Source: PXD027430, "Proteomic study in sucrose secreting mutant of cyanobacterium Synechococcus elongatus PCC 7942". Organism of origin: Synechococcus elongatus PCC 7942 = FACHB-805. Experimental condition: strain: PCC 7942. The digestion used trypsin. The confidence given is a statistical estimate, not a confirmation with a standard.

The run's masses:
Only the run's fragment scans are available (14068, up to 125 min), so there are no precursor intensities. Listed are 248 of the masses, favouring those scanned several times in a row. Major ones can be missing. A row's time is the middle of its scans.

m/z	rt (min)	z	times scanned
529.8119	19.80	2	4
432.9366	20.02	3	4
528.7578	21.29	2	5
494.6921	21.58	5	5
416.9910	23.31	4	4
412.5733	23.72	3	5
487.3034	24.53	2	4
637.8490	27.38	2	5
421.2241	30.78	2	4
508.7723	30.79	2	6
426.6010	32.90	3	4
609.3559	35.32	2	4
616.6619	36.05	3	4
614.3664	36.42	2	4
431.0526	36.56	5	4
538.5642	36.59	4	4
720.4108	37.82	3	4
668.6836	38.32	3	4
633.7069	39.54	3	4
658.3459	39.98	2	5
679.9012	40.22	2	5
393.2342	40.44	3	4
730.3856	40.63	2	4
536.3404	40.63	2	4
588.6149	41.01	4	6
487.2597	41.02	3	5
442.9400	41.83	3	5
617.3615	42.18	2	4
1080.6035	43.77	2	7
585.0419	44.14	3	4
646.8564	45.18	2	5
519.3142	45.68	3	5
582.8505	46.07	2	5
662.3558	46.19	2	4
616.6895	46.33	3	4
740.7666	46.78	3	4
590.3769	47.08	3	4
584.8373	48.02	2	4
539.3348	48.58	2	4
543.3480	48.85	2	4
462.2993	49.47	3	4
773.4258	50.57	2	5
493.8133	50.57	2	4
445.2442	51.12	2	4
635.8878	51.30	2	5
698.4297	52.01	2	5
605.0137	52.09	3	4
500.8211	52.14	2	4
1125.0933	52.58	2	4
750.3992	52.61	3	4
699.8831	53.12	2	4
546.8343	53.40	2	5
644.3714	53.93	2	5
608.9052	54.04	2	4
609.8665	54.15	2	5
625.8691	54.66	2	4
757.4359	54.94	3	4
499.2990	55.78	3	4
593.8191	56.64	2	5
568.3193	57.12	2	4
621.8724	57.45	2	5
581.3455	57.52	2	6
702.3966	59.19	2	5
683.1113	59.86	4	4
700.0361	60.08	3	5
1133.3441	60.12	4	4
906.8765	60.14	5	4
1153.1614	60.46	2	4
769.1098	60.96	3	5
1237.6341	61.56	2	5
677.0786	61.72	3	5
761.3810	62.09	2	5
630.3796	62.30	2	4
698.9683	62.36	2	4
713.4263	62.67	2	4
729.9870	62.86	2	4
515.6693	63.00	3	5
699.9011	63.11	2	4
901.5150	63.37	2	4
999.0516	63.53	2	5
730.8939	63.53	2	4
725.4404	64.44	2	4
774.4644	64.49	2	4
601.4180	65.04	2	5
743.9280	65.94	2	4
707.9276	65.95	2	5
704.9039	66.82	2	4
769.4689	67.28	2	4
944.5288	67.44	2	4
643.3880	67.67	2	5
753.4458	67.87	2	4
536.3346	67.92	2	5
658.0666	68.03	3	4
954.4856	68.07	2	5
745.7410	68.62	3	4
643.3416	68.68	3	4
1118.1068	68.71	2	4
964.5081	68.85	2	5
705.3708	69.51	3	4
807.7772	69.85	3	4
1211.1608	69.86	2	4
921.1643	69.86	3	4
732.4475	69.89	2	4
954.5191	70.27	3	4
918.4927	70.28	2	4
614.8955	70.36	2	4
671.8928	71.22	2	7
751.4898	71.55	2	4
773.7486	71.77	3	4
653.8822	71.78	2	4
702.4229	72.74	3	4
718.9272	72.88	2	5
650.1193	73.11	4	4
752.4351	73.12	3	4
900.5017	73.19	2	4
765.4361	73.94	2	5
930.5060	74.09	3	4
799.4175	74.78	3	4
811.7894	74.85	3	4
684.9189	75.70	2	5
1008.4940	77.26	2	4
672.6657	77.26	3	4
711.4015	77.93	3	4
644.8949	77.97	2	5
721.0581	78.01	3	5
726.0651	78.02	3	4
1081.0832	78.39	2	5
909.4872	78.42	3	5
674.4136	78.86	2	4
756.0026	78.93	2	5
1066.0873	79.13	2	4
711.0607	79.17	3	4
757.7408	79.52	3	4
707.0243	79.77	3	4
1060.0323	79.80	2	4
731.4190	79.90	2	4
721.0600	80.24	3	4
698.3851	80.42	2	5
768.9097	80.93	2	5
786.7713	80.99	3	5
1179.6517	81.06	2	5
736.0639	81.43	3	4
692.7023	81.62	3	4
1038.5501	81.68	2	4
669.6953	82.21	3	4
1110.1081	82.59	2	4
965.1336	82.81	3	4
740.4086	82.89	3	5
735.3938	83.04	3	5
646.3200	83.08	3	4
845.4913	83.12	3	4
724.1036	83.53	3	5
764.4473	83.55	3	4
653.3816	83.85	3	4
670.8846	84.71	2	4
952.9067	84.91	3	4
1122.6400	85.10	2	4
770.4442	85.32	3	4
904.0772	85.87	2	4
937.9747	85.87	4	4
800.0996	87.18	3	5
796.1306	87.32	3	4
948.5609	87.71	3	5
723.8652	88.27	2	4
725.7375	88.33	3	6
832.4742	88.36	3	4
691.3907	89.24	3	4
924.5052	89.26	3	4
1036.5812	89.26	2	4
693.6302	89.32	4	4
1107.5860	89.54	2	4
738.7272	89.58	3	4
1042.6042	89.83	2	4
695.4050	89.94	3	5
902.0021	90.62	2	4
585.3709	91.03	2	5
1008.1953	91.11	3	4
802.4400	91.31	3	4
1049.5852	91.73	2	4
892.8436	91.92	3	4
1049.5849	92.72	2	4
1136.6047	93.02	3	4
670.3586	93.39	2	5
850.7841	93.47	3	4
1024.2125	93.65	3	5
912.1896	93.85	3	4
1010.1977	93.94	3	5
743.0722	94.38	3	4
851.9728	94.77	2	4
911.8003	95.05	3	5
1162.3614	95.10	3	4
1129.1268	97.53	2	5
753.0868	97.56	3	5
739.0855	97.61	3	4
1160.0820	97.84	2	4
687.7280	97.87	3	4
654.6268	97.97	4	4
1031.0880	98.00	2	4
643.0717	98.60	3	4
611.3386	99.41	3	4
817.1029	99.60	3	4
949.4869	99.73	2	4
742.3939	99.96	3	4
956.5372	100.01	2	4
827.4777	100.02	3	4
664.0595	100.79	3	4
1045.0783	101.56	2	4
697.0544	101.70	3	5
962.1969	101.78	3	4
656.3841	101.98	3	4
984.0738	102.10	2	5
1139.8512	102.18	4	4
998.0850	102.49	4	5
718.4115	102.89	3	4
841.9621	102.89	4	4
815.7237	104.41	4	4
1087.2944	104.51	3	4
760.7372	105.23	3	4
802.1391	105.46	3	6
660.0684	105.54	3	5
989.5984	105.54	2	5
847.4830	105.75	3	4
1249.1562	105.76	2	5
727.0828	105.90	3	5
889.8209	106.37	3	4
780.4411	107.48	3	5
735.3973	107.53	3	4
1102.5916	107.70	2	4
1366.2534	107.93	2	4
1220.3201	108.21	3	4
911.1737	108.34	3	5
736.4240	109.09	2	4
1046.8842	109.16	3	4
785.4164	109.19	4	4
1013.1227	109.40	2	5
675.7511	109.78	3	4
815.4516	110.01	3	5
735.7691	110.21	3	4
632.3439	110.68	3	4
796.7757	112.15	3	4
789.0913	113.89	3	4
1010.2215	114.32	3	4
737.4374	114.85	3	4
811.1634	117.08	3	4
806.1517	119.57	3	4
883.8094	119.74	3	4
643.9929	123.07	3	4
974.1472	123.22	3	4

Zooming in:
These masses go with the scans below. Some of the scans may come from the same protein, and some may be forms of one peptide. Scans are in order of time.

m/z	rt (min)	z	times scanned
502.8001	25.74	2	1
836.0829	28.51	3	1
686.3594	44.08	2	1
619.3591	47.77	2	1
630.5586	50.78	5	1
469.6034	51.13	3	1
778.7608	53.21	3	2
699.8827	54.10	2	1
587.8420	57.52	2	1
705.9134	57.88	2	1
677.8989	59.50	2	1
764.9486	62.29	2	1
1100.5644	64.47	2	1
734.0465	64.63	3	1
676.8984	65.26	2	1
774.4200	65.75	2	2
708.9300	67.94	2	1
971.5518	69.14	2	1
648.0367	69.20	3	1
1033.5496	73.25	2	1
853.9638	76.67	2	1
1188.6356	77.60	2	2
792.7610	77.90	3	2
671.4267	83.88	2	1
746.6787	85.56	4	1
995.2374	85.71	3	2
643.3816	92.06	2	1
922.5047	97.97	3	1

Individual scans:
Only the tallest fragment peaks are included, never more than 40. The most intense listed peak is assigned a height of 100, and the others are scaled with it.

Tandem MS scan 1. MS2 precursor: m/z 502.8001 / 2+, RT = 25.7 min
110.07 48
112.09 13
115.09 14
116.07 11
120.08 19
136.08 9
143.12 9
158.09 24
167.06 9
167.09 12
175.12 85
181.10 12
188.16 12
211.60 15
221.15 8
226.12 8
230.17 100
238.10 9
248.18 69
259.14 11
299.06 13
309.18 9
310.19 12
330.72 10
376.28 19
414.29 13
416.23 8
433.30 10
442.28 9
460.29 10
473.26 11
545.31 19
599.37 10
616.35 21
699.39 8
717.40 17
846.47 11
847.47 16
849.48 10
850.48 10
Proposed sequence: [+229.1629]-SVEATLR (almost certain, 99%)
Source protein: Ribosome-recycling factor (frr, Q31QY0)
Annotated peaks: immonium R-NH3 112.09; y1-NH3 158.09; y1 175.12; cleaved tag 230.17; y4-H2O 442.28; y4 460.29; b3 545.31; b4 616.35; b5-H2O 699.39; b5 717.40

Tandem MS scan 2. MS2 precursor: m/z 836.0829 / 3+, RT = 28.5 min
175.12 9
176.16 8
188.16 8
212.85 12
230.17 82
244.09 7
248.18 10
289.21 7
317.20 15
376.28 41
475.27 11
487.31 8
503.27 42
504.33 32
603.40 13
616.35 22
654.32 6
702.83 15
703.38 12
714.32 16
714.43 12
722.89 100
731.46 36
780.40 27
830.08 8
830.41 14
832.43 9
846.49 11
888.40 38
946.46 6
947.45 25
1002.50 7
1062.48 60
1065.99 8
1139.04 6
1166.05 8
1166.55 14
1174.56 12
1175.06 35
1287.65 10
Proposed sequence: [+229.1629]-SGEISEDDARDQQDQVQK[+229.1629] (almost certain, 99%)
Source protein: Ribosome-recycling factor (frr, Q31QY0)
Annotated peaks: cleaved tag 230.17; int DQ 244.09; a1 289.21; b1 317.20; y1 376.28; a3 475.27; y2-NH3 487.31; b3 503.27; y2 504.33; y3 603.40; b4 616.35; b11^2 702.83; b5 703.38; y4-NH3 714.43; y10^2 722.89; y4 731.46; y11^2 780.40; p-H2O^3 830.08; p-NH3^3 830.41; b6 832.43; y5 846.49; b14^2 888.40; b7 947.45; y15^2 1002.50; b8 1062.48; b17^2 1065.99

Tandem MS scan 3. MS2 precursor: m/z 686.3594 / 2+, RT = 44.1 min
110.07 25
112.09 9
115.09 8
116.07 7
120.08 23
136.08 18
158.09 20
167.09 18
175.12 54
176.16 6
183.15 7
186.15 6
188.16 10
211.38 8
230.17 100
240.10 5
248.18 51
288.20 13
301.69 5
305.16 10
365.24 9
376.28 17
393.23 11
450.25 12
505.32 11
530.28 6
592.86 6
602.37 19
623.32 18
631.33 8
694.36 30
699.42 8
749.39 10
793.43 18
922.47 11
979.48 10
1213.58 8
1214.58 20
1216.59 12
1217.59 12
Proposed sequence: [+229.1629]-YTEAVEQFR (almost certain, 99%)
Source protein: Carboxysome shell protein CcmK2 (ccmK2, Q03511)
Annotated peaks: immonium R-NH3 112.09; immonium F 120.08; immonium Y 136.08; y1-NH3 158.09; y1 175.12; cleaved tag 230.17; y2-NH3 305.16; a1 365.24; b1 393.23; y3 450.25; b3 623.32; b4 694.36; y6 749.39; b5 793.43; b6 922.47; y8 979.48

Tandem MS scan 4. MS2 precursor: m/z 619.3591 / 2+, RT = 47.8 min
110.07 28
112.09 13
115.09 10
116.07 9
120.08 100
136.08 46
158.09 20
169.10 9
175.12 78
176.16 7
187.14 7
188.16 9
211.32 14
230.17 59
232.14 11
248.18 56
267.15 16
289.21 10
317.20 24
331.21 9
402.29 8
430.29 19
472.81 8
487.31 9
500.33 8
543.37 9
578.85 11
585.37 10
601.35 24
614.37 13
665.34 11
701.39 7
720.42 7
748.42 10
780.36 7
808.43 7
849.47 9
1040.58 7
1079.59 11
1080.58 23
Proposed sequence: [+229.1629]-SLGNFTTIR (almost certain, 99%)
Source protein: Cysteine--tRNA ligase (cysS, Q31MM7)
Annotated peaks: immonium R-NH3 112.09; immonium F 120.08; y1-NH3 158.09; y1 175.12; cleaved tag 230.17; a1 289.21; b1 317.20; a2 402.29; b2 430.29; b3 487.31; b4 601.35; a5 720.42; b5 748.42; y7 808.43; b6 849.47

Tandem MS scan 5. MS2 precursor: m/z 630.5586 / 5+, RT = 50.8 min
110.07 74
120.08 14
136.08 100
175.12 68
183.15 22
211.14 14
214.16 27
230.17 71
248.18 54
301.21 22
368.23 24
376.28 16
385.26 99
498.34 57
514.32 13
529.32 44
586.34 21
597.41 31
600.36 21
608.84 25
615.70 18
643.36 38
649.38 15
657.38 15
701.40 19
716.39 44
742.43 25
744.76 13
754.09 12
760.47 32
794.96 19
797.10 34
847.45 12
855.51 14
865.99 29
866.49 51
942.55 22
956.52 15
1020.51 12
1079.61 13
Proposed sequence: [+229.1629]-VAGGEVLSHHIIARPHENLEYVLPIR (almost certain, 98%)
Source protein: Carboxysome shell protein CcmK2 (ccmK2, Q03511)
Annotated peaks: immonium H 110.07; immonium Y 136.08; y1 175.12; int LP-CO 183.15; int LP 211.14; cleaved tag 230.17; y3-NH3 368.23; y3 385.26; y4 498.34; b4 514.32; y5 597.41; b10^2 608.84; b5 643.36; b18^3 716.39; b6 742.43; b19^3 754.09; y6 760.47; b20^3 797.10; b7 855.51; b8 942.55; b9 1079.61

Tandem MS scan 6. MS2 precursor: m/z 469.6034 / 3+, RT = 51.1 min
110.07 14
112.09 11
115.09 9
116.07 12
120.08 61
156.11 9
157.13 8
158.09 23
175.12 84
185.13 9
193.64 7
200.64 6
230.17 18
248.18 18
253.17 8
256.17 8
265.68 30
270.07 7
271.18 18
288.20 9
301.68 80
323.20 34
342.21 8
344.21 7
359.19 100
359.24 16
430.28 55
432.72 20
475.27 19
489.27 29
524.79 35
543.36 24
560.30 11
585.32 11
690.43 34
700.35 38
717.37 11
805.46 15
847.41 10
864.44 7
Proposed sequence: [+229.1629]-RTDDFLAALR (almost certain, 99%)
Source protein: Protein splicing (Intein) site (Synpcc7942_1609, Q31MT0)
Annotated peaks: immonium R-NH3 112.09; immonium F 120.08; int LA-CO 157.13; y1-NH3 158.09; y1 175.12; int LA 185.13; b1^2 193.64; cleaved tag 230.17; int LAA 256.17; y2-NH3 271.18; y2 288.20; b3^2 301.68; y3-NH3 342.21; b4^2 359.19; y3 359.24; y4 430.28; b5^2 432.72; b6^2 489.27; b7^2 524.79; y5 543.36; b8^2 560.30; b3-NH3 585.32; y6 690.43; b4-NH3 700.35; b4 717.37; y7 805.46; b5-NH3 847.41; b5 864.44

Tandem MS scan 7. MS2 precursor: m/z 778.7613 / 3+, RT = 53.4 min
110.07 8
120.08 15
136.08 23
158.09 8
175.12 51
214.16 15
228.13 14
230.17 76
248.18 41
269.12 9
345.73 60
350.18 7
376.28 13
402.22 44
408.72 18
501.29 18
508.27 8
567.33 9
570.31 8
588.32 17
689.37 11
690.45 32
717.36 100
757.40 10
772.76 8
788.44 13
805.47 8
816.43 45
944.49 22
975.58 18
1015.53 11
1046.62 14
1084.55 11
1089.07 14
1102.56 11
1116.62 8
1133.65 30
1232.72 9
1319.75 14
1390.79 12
Proposed sequence: [+229.1629]-GDVSEVQASVSAGLDSAK[+229.1629]R (almost certain, 99%)
Source protein: Carboxysome shell protein CcmK2 (ccmK2, Q03511)
Annotated peaks: y1-NH3 158.09; y1 175.12; int VQ 228.13; cleaved tag 230.17; y4^2 345.73; b2 402.22; b3 501.29; y9^2 567.33; b4-H2O 570.31; b4 588.32; a5 689.37; y4 690.45; b5 717.36; p-H2O^3 772.76; y5-NH3 788.44; y5 805.47; b6 816.43; b7 944.49; y7 975.58; b8 1015.53; y8 1046.62; b9-H2O 1084.55; b9 1102.56; y9-NH3 1116.62; y9 1133.65; y10 1232.72; y11 1319.75; y12 1390.79

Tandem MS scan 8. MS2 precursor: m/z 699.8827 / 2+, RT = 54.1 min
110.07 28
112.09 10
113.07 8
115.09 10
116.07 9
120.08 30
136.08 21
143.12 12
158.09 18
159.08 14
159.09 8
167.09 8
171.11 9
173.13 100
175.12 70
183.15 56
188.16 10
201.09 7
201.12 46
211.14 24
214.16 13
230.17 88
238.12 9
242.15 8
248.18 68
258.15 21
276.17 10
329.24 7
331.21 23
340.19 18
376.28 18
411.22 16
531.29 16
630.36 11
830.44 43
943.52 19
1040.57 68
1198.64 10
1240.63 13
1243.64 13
Proposed sequence: [+229.1629]-AAGIPNDNIER (about even, 60%)
Source protein: Probable transcriptional regulatory protein Synpcc7942_1017 (Synpcc7942_1017, Q31PH2) (or a close relative), if the peptide is right
Annotated peaks: immonium R-NH3 112.09; y1-NH3 158.09; y1 175.12; cleaved tag 230.17; y4 531.29

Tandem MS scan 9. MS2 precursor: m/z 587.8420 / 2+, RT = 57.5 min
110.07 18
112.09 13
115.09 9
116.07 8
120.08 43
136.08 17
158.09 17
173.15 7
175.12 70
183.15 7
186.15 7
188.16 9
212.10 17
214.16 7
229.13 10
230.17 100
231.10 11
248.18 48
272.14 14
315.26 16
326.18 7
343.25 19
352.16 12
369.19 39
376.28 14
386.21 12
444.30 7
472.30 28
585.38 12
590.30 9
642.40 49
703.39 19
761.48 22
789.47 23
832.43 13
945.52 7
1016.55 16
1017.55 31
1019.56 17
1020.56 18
Proposed sequence: [+229.1629]-LELGFPNR (almost certain, 99%)
Source protein: MoxR protein-like (Synpcc7942_1879, Q31M10)
Annotated peaks: immonium R-NH3 112.09; immonium F 120.08; y1-NH3 158.09; y1 175.12; int PN 212.10; cleaved tag 230.17; y2-NH3 272.14; a1 315.26; b1 343.25; y3-NH3 369.19; y3 386.21; a2 444.30; b2 472.30; b3 585.38; y5 590.30; b4 642.40; y6 703.39; a5 761.48; b5 789.47; y7 832.43

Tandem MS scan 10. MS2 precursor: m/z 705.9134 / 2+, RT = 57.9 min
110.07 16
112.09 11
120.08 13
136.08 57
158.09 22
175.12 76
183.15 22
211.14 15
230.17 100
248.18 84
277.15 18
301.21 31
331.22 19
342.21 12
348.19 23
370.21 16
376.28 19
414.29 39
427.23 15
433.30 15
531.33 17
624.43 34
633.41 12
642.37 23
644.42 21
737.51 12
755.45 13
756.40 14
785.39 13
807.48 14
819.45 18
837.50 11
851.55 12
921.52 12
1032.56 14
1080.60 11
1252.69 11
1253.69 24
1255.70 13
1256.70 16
Proposed sequence: [+229.1629]-TLSLYNTLTR (almost certain, 99%)
Source protein: Cysteine--tRNA ligase (cysS, Q31MM7)
Annotated peaks: immonium R-NH3 112.09; immonium Y 136.08; y1-NH3 158.09; y1 175.12; cleaved tag 230.17; b1 331.22; b3 531.33; b4 644.42; b5 807.48; b6 921.52; y9 1080.60

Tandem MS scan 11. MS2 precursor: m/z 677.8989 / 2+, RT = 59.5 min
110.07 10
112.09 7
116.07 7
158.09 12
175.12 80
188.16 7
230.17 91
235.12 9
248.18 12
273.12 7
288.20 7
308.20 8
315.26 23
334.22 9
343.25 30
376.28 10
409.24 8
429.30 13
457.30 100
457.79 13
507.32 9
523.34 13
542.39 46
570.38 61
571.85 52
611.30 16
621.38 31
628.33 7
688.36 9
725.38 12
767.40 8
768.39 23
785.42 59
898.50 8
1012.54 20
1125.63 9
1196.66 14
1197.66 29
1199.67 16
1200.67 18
Proposed sequence: [+229.1629]-LNIPPLTSDR (almost certain, 99%)
Source protein: Ribosome-recycling factor (frr, Q31QY0)
Annotated peaks: immonium R-NH3 112.09; y1-NH3 158.09; y1 175.12; cleaved tag 230.17; y2-NH3 273.12; int IPP 308.20; a1 315.26; b1 343.25; int PPLT 409.24; a2 429.30; b2 457.30; a3 542.39; b3 570.38; int PPLTSD 611.30; y6 688.36; y7-H2O 767.40; y7-NH3 768.39; y7 785.42; y8 898.50; y9 1012.54

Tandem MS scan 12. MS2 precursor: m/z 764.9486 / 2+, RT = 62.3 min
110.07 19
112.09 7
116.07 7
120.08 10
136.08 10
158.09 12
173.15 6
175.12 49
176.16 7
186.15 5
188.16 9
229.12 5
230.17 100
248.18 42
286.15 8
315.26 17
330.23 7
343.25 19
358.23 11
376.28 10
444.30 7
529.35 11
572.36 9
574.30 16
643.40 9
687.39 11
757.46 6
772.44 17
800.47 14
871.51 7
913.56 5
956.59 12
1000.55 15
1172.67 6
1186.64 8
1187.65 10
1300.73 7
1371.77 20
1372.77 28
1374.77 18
Proposed sequence: [+229.1629]-LTQAEVELLQR (almost certain, 99%)
Source protein: Protein splicing (Intein) site (Synpcc7942_1609, Q31MT0)
Annotated peaks: immonium R-NH3 112.09; y1-NH3 158.09; y1 175.12; cleaved tag 230.17; y2-NH3 286.15; a1 315.26; b1 343.25; b2 444.30; y4 529.35; b3 572.36; b4 643.40; y6 757.46; b5 772.44; b6 871.51; b7 1000.55; y10 1186.64; y10+i 1187.65

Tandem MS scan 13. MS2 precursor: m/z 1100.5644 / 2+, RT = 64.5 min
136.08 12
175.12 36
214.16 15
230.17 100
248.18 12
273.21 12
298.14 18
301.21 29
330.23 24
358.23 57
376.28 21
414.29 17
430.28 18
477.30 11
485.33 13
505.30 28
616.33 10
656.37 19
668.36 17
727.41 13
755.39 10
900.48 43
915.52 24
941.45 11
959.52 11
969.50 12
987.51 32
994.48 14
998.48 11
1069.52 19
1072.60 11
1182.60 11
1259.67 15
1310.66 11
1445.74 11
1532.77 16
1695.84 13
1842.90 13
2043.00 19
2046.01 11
Proposed sequence: [+229.1629]-QFYSGEGAIQYAPEAIAR (almost certain, 99%)
Source protein: Protein splicing (Intein) site (Synpcc7942_1609, Q31MT0)
Annotated peaks: immonium Y 136.08; y1 175.12; cleaved tag 230.17; int APE 298.14; a1 330.23; b1 358.23; y4 430.28; a2 477.30; b2 505.30; y6 656.37; b3 668.36; y7 727.41; b4 755.39; b6 941.45; b7 998.48; b8 1069.52; b9 1182.60; y12 1259.67; b10 1310.66; y14 1445.74; y15 1532.77; y16 1695.84; y17 1842.90

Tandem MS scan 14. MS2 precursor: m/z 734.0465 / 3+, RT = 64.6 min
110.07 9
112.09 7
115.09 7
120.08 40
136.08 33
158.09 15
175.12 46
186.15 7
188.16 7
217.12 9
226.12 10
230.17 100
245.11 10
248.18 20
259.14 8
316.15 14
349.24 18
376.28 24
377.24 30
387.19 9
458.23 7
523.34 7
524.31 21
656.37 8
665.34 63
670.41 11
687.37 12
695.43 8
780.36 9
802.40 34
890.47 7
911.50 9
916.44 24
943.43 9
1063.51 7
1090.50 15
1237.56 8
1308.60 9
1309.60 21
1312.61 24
Proposed sequence: [+229.1629]-QFYSGEGAIQYAPEAIAR (about even, 60%)
Source protein: Protein splicing (Intein) site (Synpcc7942_1609, Q31MT0), if the peptide is right
Annotated peaks: immonium R-NH3 112.09; immonium F 120.08; immonium Y 136.08; y1-NH3 158.09; y1 175.12; cleaved tag 230.17; y6 656.37; y8 890.47

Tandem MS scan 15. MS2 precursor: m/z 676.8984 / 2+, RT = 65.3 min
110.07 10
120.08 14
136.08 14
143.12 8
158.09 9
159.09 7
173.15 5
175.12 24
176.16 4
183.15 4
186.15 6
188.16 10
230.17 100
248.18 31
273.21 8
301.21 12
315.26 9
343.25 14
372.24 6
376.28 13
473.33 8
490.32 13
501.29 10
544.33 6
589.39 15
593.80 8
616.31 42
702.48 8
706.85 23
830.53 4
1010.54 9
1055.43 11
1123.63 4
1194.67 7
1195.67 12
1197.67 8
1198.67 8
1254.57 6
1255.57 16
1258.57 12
Proposed sequence: [+229.1629]-LFVLQANYR (almost certain, 99%)
Source protein: Cysteine--tRNA ligase (cysS, Q31MM7)
Annotated peaks: immonium F 120.08; immonium Y 136.08; y1-NH3 158.09; y1 175.12; cleaved tag 230.17; a1 315.26; b1 343.25; b2 490.32; b3 589.39; b4 702.48; b5 830.53; y8 1010.54

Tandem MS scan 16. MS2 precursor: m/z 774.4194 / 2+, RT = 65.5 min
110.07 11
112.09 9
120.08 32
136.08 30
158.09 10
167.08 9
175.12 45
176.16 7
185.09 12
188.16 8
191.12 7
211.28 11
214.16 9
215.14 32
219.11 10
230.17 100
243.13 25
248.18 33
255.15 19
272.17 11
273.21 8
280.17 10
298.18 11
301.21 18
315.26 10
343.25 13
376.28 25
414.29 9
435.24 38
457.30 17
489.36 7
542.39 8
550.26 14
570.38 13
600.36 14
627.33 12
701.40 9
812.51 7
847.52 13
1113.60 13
Proposed sequence: [+229.1629]-LNILEADDYPR (almost certain, 99%)
Source protein: Cysteine--tRNA ligase (cysS, Q31MM7)
Annotated peaks: immonium R-NH3 112.09; immonium Y 136.08; y1-NH3 158.09; y1 175.12; cleaved tag 230.17; y2-NH3 255.15; y2 272.17; a1 315.26; b1 343.25; y3 435.24; b2 457.30; a3 542.39; y4 550.26; b3 570.38; b5 812.51; b8 1113.60

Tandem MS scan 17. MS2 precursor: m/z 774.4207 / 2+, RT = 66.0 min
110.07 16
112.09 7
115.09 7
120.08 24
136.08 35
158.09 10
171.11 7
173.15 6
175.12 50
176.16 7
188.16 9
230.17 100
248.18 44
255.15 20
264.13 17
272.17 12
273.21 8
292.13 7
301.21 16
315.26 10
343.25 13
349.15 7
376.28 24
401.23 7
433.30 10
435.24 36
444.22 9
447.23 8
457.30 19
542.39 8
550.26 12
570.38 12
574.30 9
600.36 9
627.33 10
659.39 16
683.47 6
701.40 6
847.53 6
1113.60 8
The same precursor as scan 16 and at about the same time. Shared peaks include that scan's b1, b2, b3, b8, y1, y2, y3 and y4.
Proposed sequence: [+229.1629]-LNILEADDYPR (almost certain, 99%)
Source protein: Cysteine--tRNA ligase (cysS, Q31MM7)
Annotated peaks: immonium R-NH3 112.09; immonium Y 136.08; y1-NH3 158.09; y1 175.12; cleaved tag 230.17; y2-NH3 255.15; y2 272.17; a1 315.26; b1 343.25; y3 435.24; b2 457.30; a3 542.39; y4 550.26; b3 570.38; b4 683.47; b8 1113.60

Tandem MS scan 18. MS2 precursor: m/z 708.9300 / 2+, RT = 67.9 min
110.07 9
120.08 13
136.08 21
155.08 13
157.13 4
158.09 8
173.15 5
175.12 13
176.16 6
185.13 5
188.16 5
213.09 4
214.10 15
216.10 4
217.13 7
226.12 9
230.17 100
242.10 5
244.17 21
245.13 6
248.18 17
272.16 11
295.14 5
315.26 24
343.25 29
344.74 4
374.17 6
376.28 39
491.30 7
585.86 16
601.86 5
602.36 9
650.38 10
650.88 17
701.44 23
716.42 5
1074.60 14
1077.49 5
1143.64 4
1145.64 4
Proposed sequence: [+229.1629]-LPFEPIDK[+229.1629] (almost certain, 99%)
Source protein: Protein splicing (Intein) site (Synpcc7942_1609, Q31MT0)
Annotated peaks: immonium F 120.08; cleaved tag 230.17; a1 315.26; b1 343.25; int PFE 374.17; y1 376.28; y2 491.30; y4 701.44; b4 716.42; y7 1074.60

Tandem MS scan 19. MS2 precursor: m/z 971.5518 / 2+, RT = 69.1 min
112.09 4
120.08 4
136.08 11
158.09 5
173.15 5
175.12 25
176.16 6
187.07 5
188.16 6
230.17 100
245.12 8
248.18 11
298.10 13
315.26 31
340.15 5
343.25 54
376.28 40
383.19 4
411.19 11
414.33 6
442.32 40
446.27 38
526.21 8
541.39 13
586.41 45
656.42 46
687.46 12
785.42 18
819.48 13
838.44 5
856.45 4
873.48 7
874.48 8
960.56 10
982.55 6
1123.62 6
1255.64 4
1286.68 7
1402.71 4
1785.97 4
Proposed sequence: [+229.1629]-IVVDYYGSETPLK[+229.1629] (almost certain, 99%)
Source protein: Ribosome-recycling factor (frr, Q31QY0)
Annotated peaks: immonium Y 136.08; cleaved tag 230.17; a1 315.26; b1 343.25; y1 376.28; a2 414.33; b2 442.32; b3 541.39; y3 586.41; b4 656.42; y4 687.46; b5 819.48; y7 960.56; b6 982.55; y8 1123.62; b9 1255.64; y9 1286.68

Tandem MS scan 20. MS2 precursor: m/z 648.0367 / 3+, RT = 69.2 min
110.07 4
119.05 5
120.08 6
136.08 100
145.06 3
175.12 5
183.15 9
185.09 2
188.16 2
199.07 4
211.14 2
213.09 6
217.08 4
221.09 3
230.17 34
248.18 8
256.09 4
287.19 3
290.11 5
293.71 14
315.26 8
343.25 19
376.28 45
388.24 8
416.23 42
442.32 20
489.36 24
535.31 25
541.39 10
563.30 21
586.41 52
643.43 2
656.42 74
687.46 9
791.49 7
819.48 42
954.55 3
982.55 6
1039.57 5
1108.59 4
Same neutral mass as scan 19, in a different charge state and at about the same time. The peaks in common include scan 19's b2, b3, b4, b5, b6, y1, y3 and y4.
Proposed sequence: [+229.1629]-IVVDYYGSETPLK[+229.1629] (almost certain, 99%)
Source protein: Ribosome-recycling factor (frr, Q31QY0)
Annotated peaks: immonium Y 136.08; int GS 145.06; int PL-CO 183.15; int SE-H2O 199.07; int PL 211.14; int SE 217.08; int YG 221.09; cleaved tag 230.17; y3^2 293.71; a1 315.26; b1 343.25; y1 376.28; b2 442.32; y2 489.36; b3 541.39; y3 586.41; b4 656.42; y4 687.46; a5 791.49; b5 819.48; a6 954.55; b6 982.55; b7 1039.57; b8-H2O 1108.59

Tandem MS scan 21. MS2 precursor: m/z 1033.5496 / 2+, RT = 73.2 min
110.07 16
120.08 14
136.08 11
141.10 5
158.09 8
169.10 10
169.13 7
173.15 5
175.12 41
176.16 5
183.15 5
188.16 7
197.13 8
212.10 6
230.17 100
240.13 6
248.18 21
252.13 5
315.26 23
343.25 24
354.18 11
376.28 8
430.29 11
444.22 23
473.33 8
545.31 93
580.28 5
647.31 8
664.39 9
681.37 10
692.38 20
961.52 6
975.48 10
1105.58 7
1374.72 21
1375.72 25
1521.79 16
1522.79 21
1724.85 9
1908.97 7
Proposed sequence: [+229.1629]-ISDFPATAPAANPVFYR (highly likely, 90%)
Source protein: Protein splicing (Intein) site (Synpcc7942_1609, Q31MT0)
Annotated peaks: immonium F 120.08; immonium Y 136.08; int PA-CO 141.10; y1-NH3 158.09; int PA 169.10; int PV-CO 169.13; y1 175.12; int PV 197.13; int NP 212.10; cleaved tag 230.17; int APA 240.13; a1 315.26; b1 343.25; int PAAN 354.18; b2 430.29; b3 545.31; a4 664.39; y5 681.37; b4 692.38; b7 961.52; y10 1105.58; y13 1374.72; y13+i 1375.72; y14 1521.79; y14+i 1522.79

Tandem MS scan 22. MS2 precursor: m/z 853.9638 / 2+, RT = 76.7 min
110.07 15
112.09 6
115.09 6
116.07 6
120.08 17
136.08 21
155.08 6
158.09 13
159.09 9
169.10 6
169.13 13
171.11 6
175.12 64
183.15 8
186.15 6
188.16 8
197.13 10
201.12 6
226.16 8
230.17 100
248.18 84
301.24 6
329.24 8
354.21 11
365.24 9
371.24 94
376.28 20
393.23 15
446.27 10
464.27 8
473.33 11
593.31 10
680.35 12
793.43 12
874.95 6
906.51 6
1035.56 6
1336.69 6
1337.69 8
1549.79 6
Proposed sequence: [+229.1629]-YAESLLESVDPVR (almost certain, 99%)
Source protein: MoxR protein-like (Synpcc7942_1879, Q31M10)
Annotated peaks: immonium R-NH3 112.09; immonium Y 136.08; y1-NH3 158.09; int PV-CO 169.13; y1 175.12; int PV 197.13; int SL 201.12; cleaved tag 230.17; y3-NH3 354.21; a1 365.24; y3 371.24; b1 393.23; b2 464.27; b3 593.31; b4 680.35; b5 793.43; b6 906.51; b7 1035.56; b10 1336.69; b10+i 1337.69

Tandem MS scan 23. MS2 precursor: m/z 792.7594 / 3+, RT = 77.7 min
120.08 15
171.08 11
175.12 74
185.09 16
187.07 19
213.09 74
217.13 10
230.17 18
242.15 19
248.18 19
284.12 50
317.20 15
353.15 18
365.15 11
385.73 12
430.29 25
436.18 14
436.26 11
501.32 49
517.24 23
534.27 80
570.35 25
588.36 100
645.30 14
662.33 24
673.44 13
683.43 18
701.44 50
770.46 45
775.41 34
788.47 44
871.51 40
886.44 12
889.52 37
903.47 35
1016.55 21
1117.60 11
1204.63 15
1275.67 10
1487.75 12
Proposed sequence: [+229.1629]-SLASISTPDASTLQIQPFDR (almost certain, 99%)
Source protein: Ribosome-recycling factor (frr, Q31QY0)
Annotated peaks: immonium F 120.08; y1 175.12; int PD-CO 185.09; int DA 187.07; int PD 213.09; cleaved tag 230.17; int LQ 242.15; int PDA 284.12; b1 317.20; b2 430.29; b3 501.32; y4-NH3 517.24; y4 534.27; b4-H2O 570.35; b4 588.36; y5-NH3 645.30; y5 662.33; a5 673.44; b5-H2O 683.43; b5 701.44; b6-H2O 770.46; y6 775.41; b6 788.47; b7-H2O 871.51; y7-NH3 886.44; b7 889.52; y7 903.47; y8 1016.55; y9 1117.60; y10 1204.63; y11 1275.67; y13 1487.75

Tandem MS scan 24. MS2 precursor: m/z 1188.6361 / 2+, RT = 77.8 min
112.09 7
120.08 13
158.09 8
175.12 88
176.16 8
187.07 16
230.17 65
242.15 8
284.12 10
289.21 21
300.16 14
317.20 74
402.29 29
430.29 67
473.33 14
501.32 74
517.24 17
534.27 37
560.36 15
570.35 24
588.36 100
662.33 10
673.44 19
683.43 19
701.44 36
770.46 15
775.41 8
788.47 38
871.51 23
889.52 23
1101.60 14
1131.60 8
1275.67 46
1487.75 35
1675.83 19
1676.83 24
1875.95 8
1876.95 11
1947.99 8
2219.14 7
Same neutral mass as scan 23, at another charge and at about the same time. Shared peaks include scan 23's b6, b7, y1, y4, y5, y6, y11 and y13.
Proposed sequence: [+229.1629]-SLASISTPDASTLQIQPFDR (almost certain, 99%)
Source protein: Ribosome-recycling factor (frr, Q31QY0)
Annotated peaks: immonium R-NH3 112.09; immonium F 120.08; y1-NH3 158.09; y1 175.12; int DA 187.07; cleaved tag 230.17; int LQ 242.15; int PDA 284.12; a1 289.21; b1 317.20; a2 402.29; b2 430.29; a3 473.33; b3 501.32; y4-NH3 517.24; y4 534.27; a4 560.36; b4-H2O 570.35; b4 588.36; y5 662.33; a5 673.44; b5-H2O 683.43; b5 701.44; b6-H2O 770.46; y6 775.41; b6 788.47; b7-H2O 871.51; b7 889.52; b9 1101.60; y11 1275.67; y13 1487.75; y15 1675.83; y15+i 1676.83; y17 1875.95; y17+i 1876.95

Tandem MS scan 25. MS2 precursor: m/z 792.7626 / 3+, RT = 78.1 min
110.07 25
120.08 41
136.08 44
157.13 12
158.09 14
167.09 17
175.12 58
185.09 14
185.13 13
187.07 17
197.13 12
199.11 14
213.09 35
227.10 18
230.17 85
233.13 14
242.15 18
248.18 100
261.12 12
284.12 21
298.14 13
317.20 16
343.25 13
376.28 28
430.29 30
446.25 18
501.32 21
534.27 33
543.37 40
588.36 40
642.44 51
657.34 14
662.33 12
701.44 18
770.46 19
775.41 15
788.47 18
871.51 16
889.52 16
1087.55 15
The same neutral mass as scan 24, at another charge and at about the same time. Shared peaks include scan 24's b4, b5, b6, b7, y1, y4, y5 and y6.
Proposed sequence: [+229.1629]-SLASISTPDASTLQIQPFDR (almost certain, 99%)
Source protein: Ribosome-recycling factor (frr, Q31QY0)
Annotated peaks: immonium F 120.08; y1-NH3 158.09; y1 175.12; cleaved tag 230.17; int PDA 284.12; b1 317.20; b2 430.29; b3 501.32; y4 534.27; b4 588.36; y5 662.33; b5 701.44; b6-H2O 770.46; y6 775.41; b6 788.47; b7-H2O 871.51; b7 889.52

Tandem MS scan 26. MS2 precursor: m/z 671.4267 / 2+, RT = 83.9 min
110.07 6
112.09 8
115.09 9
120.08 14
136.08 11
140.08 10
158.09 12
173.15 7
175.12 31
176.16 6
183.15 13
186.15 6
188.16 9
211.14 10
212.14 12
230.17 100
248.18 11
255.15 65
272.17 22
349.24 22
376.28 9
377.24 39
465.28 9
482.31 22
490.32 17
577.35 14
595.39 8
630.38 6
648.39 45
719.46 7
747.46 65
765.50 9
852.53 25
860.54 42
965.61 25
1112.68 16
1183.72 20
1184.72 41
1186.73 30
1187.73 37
Proposed sequence: [+229.1629]-FLSAVLPLPR (almost certain, 99%)
Source protein: Beta-xylanase (Synpcc7942_1400, Q31ND9)
Annotated peaks: immonium R-NH3 112.09; immonium F 120.08; y1-NH3 158.09; y1 175.12; int LP-CO 183.15; int LP 211.14; cleaved tag 230.17; y2-NH3 255.15; y2 272.17; a1 349.24; b1 377.24; y4-NH3 465.28; y4 482.31; b2 490.32; b3 577.35; y5 595.39; b4-H2O 630.38; b4 648.39; a5 719.46; b5 747.46; y7 765.50; y8 852.53; b6 860.54; y9 965.61

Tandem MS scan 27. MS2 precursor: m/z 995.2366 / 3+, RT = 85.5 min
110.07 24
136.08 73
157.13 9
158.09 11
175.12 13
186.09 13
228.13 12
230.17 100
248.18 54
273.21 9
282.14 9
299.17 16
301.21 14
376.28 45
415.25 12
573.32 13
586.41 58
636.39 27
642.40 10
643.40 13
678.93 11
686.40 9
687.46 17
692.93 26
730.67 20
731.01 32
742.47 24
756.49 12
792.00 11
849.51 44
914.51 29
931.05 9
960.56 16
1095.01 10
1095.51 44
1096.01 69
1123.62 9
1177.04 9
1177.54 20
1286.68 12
Compared with scan 19, the neutral mass is about 1041.60 Da heavier. The peaks in common include scan 19's y1, y3, y4, y7, y8 and y9.
Proposed sequence: [+229.1629]-ANASLLDK[+229.1629]IVVDYYGSETPLK[+229.1629] (almost certain, 99%)
Source protein: Ribosome-recycling factor (frr, Q31QY0)
Annotated peaks: immonium Y 136.08; int NA-CO 158.09; int NA 186.09; cleaved tag 230.17; a1 273.21; b1 301.21; y1 376.28; b2 415.25; b4 573.32; y3 586.41; b8^2 636.39; b5 686.40; y4 687.46; b9^2 692.93; b10^2 742.47; b11^2 792.00; b12^2 849.51; b7 914.51; b13^2 931.05; y7 960.56; y8 1123.62; y9 1286.68

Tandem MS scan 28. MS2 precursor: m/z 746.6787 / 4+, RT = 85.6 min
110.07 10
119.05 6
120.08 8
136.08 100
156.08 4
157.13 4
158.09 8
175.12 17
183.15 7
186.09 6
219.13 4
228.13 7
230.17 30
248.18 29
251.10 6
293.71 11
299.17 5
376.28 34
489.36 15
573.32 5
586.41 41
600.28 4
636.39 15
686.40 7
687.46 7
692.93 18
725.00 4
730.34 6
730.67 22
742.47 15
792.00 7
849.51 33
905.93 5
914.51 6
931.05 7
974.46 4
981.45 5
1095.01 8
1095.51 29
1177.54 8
Same neutral mass as scan 27, at another charge and at about the same time. Recurring here: scan 27's b9^2, b10^2, b11^2, b12^2, b13^2, y1, y3 and y4.
Proposed sequence: [+229.1629]-ANASLLDK[+229.1629]IVVDYYGSETPLK[+229.1629] (almost certain, 99%)
Source protein: Ribosome-recycling factor (frr, Q31QY0)
Annotated peaks: immonium Y 136.08; int NA-CO 158.09; int NA 186.09; cleaved tag 230.17; y3^2 293.71; y1 376.28; y2 489.36; b4 573.32; y3 586.41; b8^2 636.39; b5 686.40; y4 687.46; b9^2 692.93; b10^2 742.47; b11^2 792.00; b12^2 849.51; b7 914.51; b13^2 931.05

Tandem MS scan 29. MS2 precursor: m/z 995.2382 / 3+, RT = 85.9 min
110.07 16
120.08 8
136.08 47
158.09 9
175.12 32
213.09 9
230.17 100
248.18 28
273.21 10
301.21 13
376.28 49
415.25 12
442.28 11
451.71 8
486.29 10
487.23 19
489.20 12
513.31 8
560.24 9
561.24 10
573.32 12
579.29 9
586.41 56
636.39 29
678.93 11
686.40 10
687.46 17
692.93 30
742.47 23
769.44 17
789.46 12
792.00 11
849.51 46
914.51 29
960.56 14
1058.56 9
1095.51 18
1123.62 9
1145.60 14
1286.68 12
The same precursor as scan 27 and at about the same time. The peaks in common include scan 27's b11^2, b12^2, y1, y3, y4, y7, y8 and y9.
Proposed sequence: [+229.1629]-ANASLLDK[+229.1629]IVVDYYGSETPLK[+229.1629] (almost certain, 99%)
Source protein: Ribosome-recycling factor (frr, Q31QY0)
Annotated peaks: immonium Y 136.08; cleaved tag 230.17; a1 273.21; b1 301.21; y1 376.28; b2 415.25; b3 486.29; b4 573.32; y3 586.41; b8^2 636.39; b5 686.40; y4 687.46; b9^2 692.93; b10^2 742.47; b11^2 792.00; b12^2 849.51; b7 914.51; y7 960.56; y8 1123.62; y9 1286.68

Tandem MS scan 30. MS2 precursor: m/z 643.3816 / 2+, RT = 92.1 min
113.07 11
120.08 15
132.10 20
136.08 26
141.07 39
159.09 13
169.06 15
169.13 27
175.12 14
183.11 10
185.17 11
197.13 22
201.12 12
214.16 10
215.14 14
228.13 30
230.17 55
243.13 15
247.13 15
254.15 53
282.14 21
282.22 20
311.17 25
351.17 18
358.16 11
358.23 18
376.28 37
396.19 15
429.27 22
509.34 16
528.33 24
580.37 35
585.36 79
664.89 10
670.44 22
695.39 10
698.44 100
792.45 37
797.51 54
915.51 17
Proposed sequence: [+229.1629]-QAVGLVLEDL (almost certain, 99%)
Source protein: Fe-S-cluster oxidoreductase-like (Synpcc7942_0589, Q31QP8)
Annotated peaks: y1 132.10; int AVG 228.13; cleaved tag 230.17; y2 247.13; y3-H2O 358.16; b1 358.23; b2 429.27; b3 528.33; b4 585.36; a5 670.44; b5 698.44; b6 797.51

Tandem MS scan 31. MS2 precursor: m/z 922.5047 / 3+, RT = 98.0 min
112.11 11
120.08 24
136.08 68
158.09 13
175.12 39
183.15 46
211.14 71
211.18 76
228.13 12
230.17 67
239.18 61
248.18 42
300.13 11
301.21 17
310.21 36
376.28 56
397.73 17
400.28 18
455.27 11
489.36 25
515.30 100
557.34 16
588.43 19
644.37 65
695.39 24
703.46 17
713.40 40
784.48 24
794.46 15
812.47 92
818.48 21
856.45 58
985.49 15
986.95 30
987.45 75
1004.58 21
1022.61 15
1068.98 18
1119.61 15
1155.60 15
Proposed sequence: [+229.1629]-AVDPTVPLVINDFGLEPDSPLATR (almost certain, 99%)
Source protein: Beta-xylanase (Synpcc7942_1400, Q31ND9)
Annotated peaks: immonium F 120.08; y1-NH3 158.09; y1 175.12; int PL-CO 183.15; int PL 211.14; int IN 228.13; cleaved tag 230.17; b1 301.21; int VPL 310.21; b2 400.28; b3 515.30; y5 557.34; y6 644.37; b5-H2O 695.39; b5 713.40; a6 784.48; b6-H2O 794.46; b6 812.47; y8 856.45; y9 985.49; b8 1022.61; y11 1155.60

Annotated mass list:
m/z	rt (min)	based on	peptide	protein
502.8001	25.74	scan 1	[+229.1629]-SVEATLR	frr
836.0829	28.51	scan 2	[+229.1629]-SGEISEDDARDQQDQVQK[+229.1629]	frr
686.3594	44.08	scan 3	[+229.1629]-YTEAVEQFR	ccmK2
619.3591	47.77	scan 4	[+229.1629]-SLGNFTTIR	cysS
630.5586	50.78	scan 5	[+229.1629]-VAGGEVLSHHIIARPHENLEYVLPIR	ccmK2
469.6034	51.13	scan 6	[+229.1629]-RTDDFLAALR	Protein splicing (Intein) site (Q31MT0)
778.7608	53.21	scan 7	[+229.1629]-GDVSEVQASVSAGLDSAK[+229.1629]R	ccmK2
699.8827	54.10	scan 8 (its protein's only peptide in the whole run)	[+229.1629]-AAGIPNDNIER (uncertain)	Synpcc7942_1017 (or a close relative), if the peptide is right (rests on one peptide)
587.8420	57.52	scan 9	[+229.1629]-LELGFPNR	MoxR protein-like (Q31M10)
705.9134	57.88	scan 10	[+229.1629]-TLSLYNTLTR	cysS
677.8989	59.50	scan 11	[+229.1629]-LNIPPLTSDR	frr
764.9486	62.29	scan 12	[+229.1629]-LTQAEVELLQR	Protein splicing (Intein) site (Q31MT0)
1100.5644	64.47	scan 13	[+229.1629]-QFYSGEGAIQYAPEAIAR	Protein splicing (Intein) site (Q31MT0)
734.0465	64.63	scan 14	[+229.1629]-QFYSGEGAIQYAPEAIAR (uncertain)	Protein splicing (Intein) site (Q31MT0), if the peptide is right
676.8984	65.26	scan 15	[+229.1629]-LFVLQANYR	cysS
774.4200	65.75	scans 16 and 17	[+229.1629]-LNILEADDYPR	cysS
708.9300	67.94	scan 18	[+229.1629]-LPFEPIDK[+229.1629]	Protein splicing (Intein) site (Q31MT0)
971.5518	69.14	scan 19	[+229.1629]-IVVDYYGSETPLK[+229.1629]	frr
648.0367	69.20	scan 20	[+229.1629]-IVVDYYGSETPLK[+229.1629]	frr
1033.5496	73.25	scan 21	[+229.1629]-ISDFPATAPAANPVFYR	Protein splicing (Intein) site (Q31MT0)
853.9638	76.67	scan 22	[+229.1629]-YAESLLESVDPVR	MoxR protein-like (Q31M10)
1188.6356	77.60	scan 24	[+229.1629]-SLASISTPDASTLQIQPFDR	frr
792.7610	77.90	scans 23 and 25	[+229.1629]-SLASISTPDASTLQIQPFDR	frr
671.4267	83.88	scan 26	[+229.1629]-FLSAVLPLPR	Beta-xylanase (Q31ND9)
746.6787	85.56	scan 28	[+229.1629]-ANASLLDK[+229.1629]IVVDYYGSETPLK[+229.1629]	frr
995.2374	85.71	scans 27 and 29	[+229.1629]-ANASLLDK[+229.1629]IVVDYYGSETPLK[+229.1629]	frr
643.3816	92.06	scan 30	[+229.1629]-QAVGLVLEDL	Fe-S-cluster oxidoreductase-like (Q31QP8)
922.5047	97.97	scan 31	[+229.1629]-AVDPTVPLVINDFGLEPDSPLATR	Beta-xylanase (Q31ND9)

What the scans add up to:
- Scans 1, 2, 11, 19, 20, 23, 24, 25, 27, 28 and 29: 6 peptides of Ribosome-recycling factor (frr, Q31QY0). These scans cover residues 13-19, 29-69, 97-106 and 142-159 of its 182 residues.
- Scans 3, 5 and 7: 3 peptides of Carboxysome shell protein CcmK2 (ccmK2, Q03511). These scans cover residues 48-101 of its 102 residues.
- Scans 4, 10, 15, 16 and 17: 4 peptides of Cysteine--tRNA ligase (cysS, Q31MM7). These scans cover residues 2-11, 104-114, 274-282 and 297-305 of its 478 residues.
- Scans 6, 12, 13, 18 and 21: 5 peptides of Protein splicing (Intein) site (Synpcc7942_1609, Q31MT0). These scans cover residues 11-27, 57-67, 338-355, 1078-1085 and 1100-1109 of its 1137 residues. Scan 14 may belong here too.
- Scans 9 and 22: 2 peptides of MoxR protein-like (Synpcc7942_1879, Q31M10). These scans cover residues 175-182 and 300-312 of its 312 residues.
- Scans 26 and 31: 2 peptides of Beta-xylanase (Synpcc7942_1400, Q31ND9). These scans cover residues 192-215 and 300-309 of its 373 residues.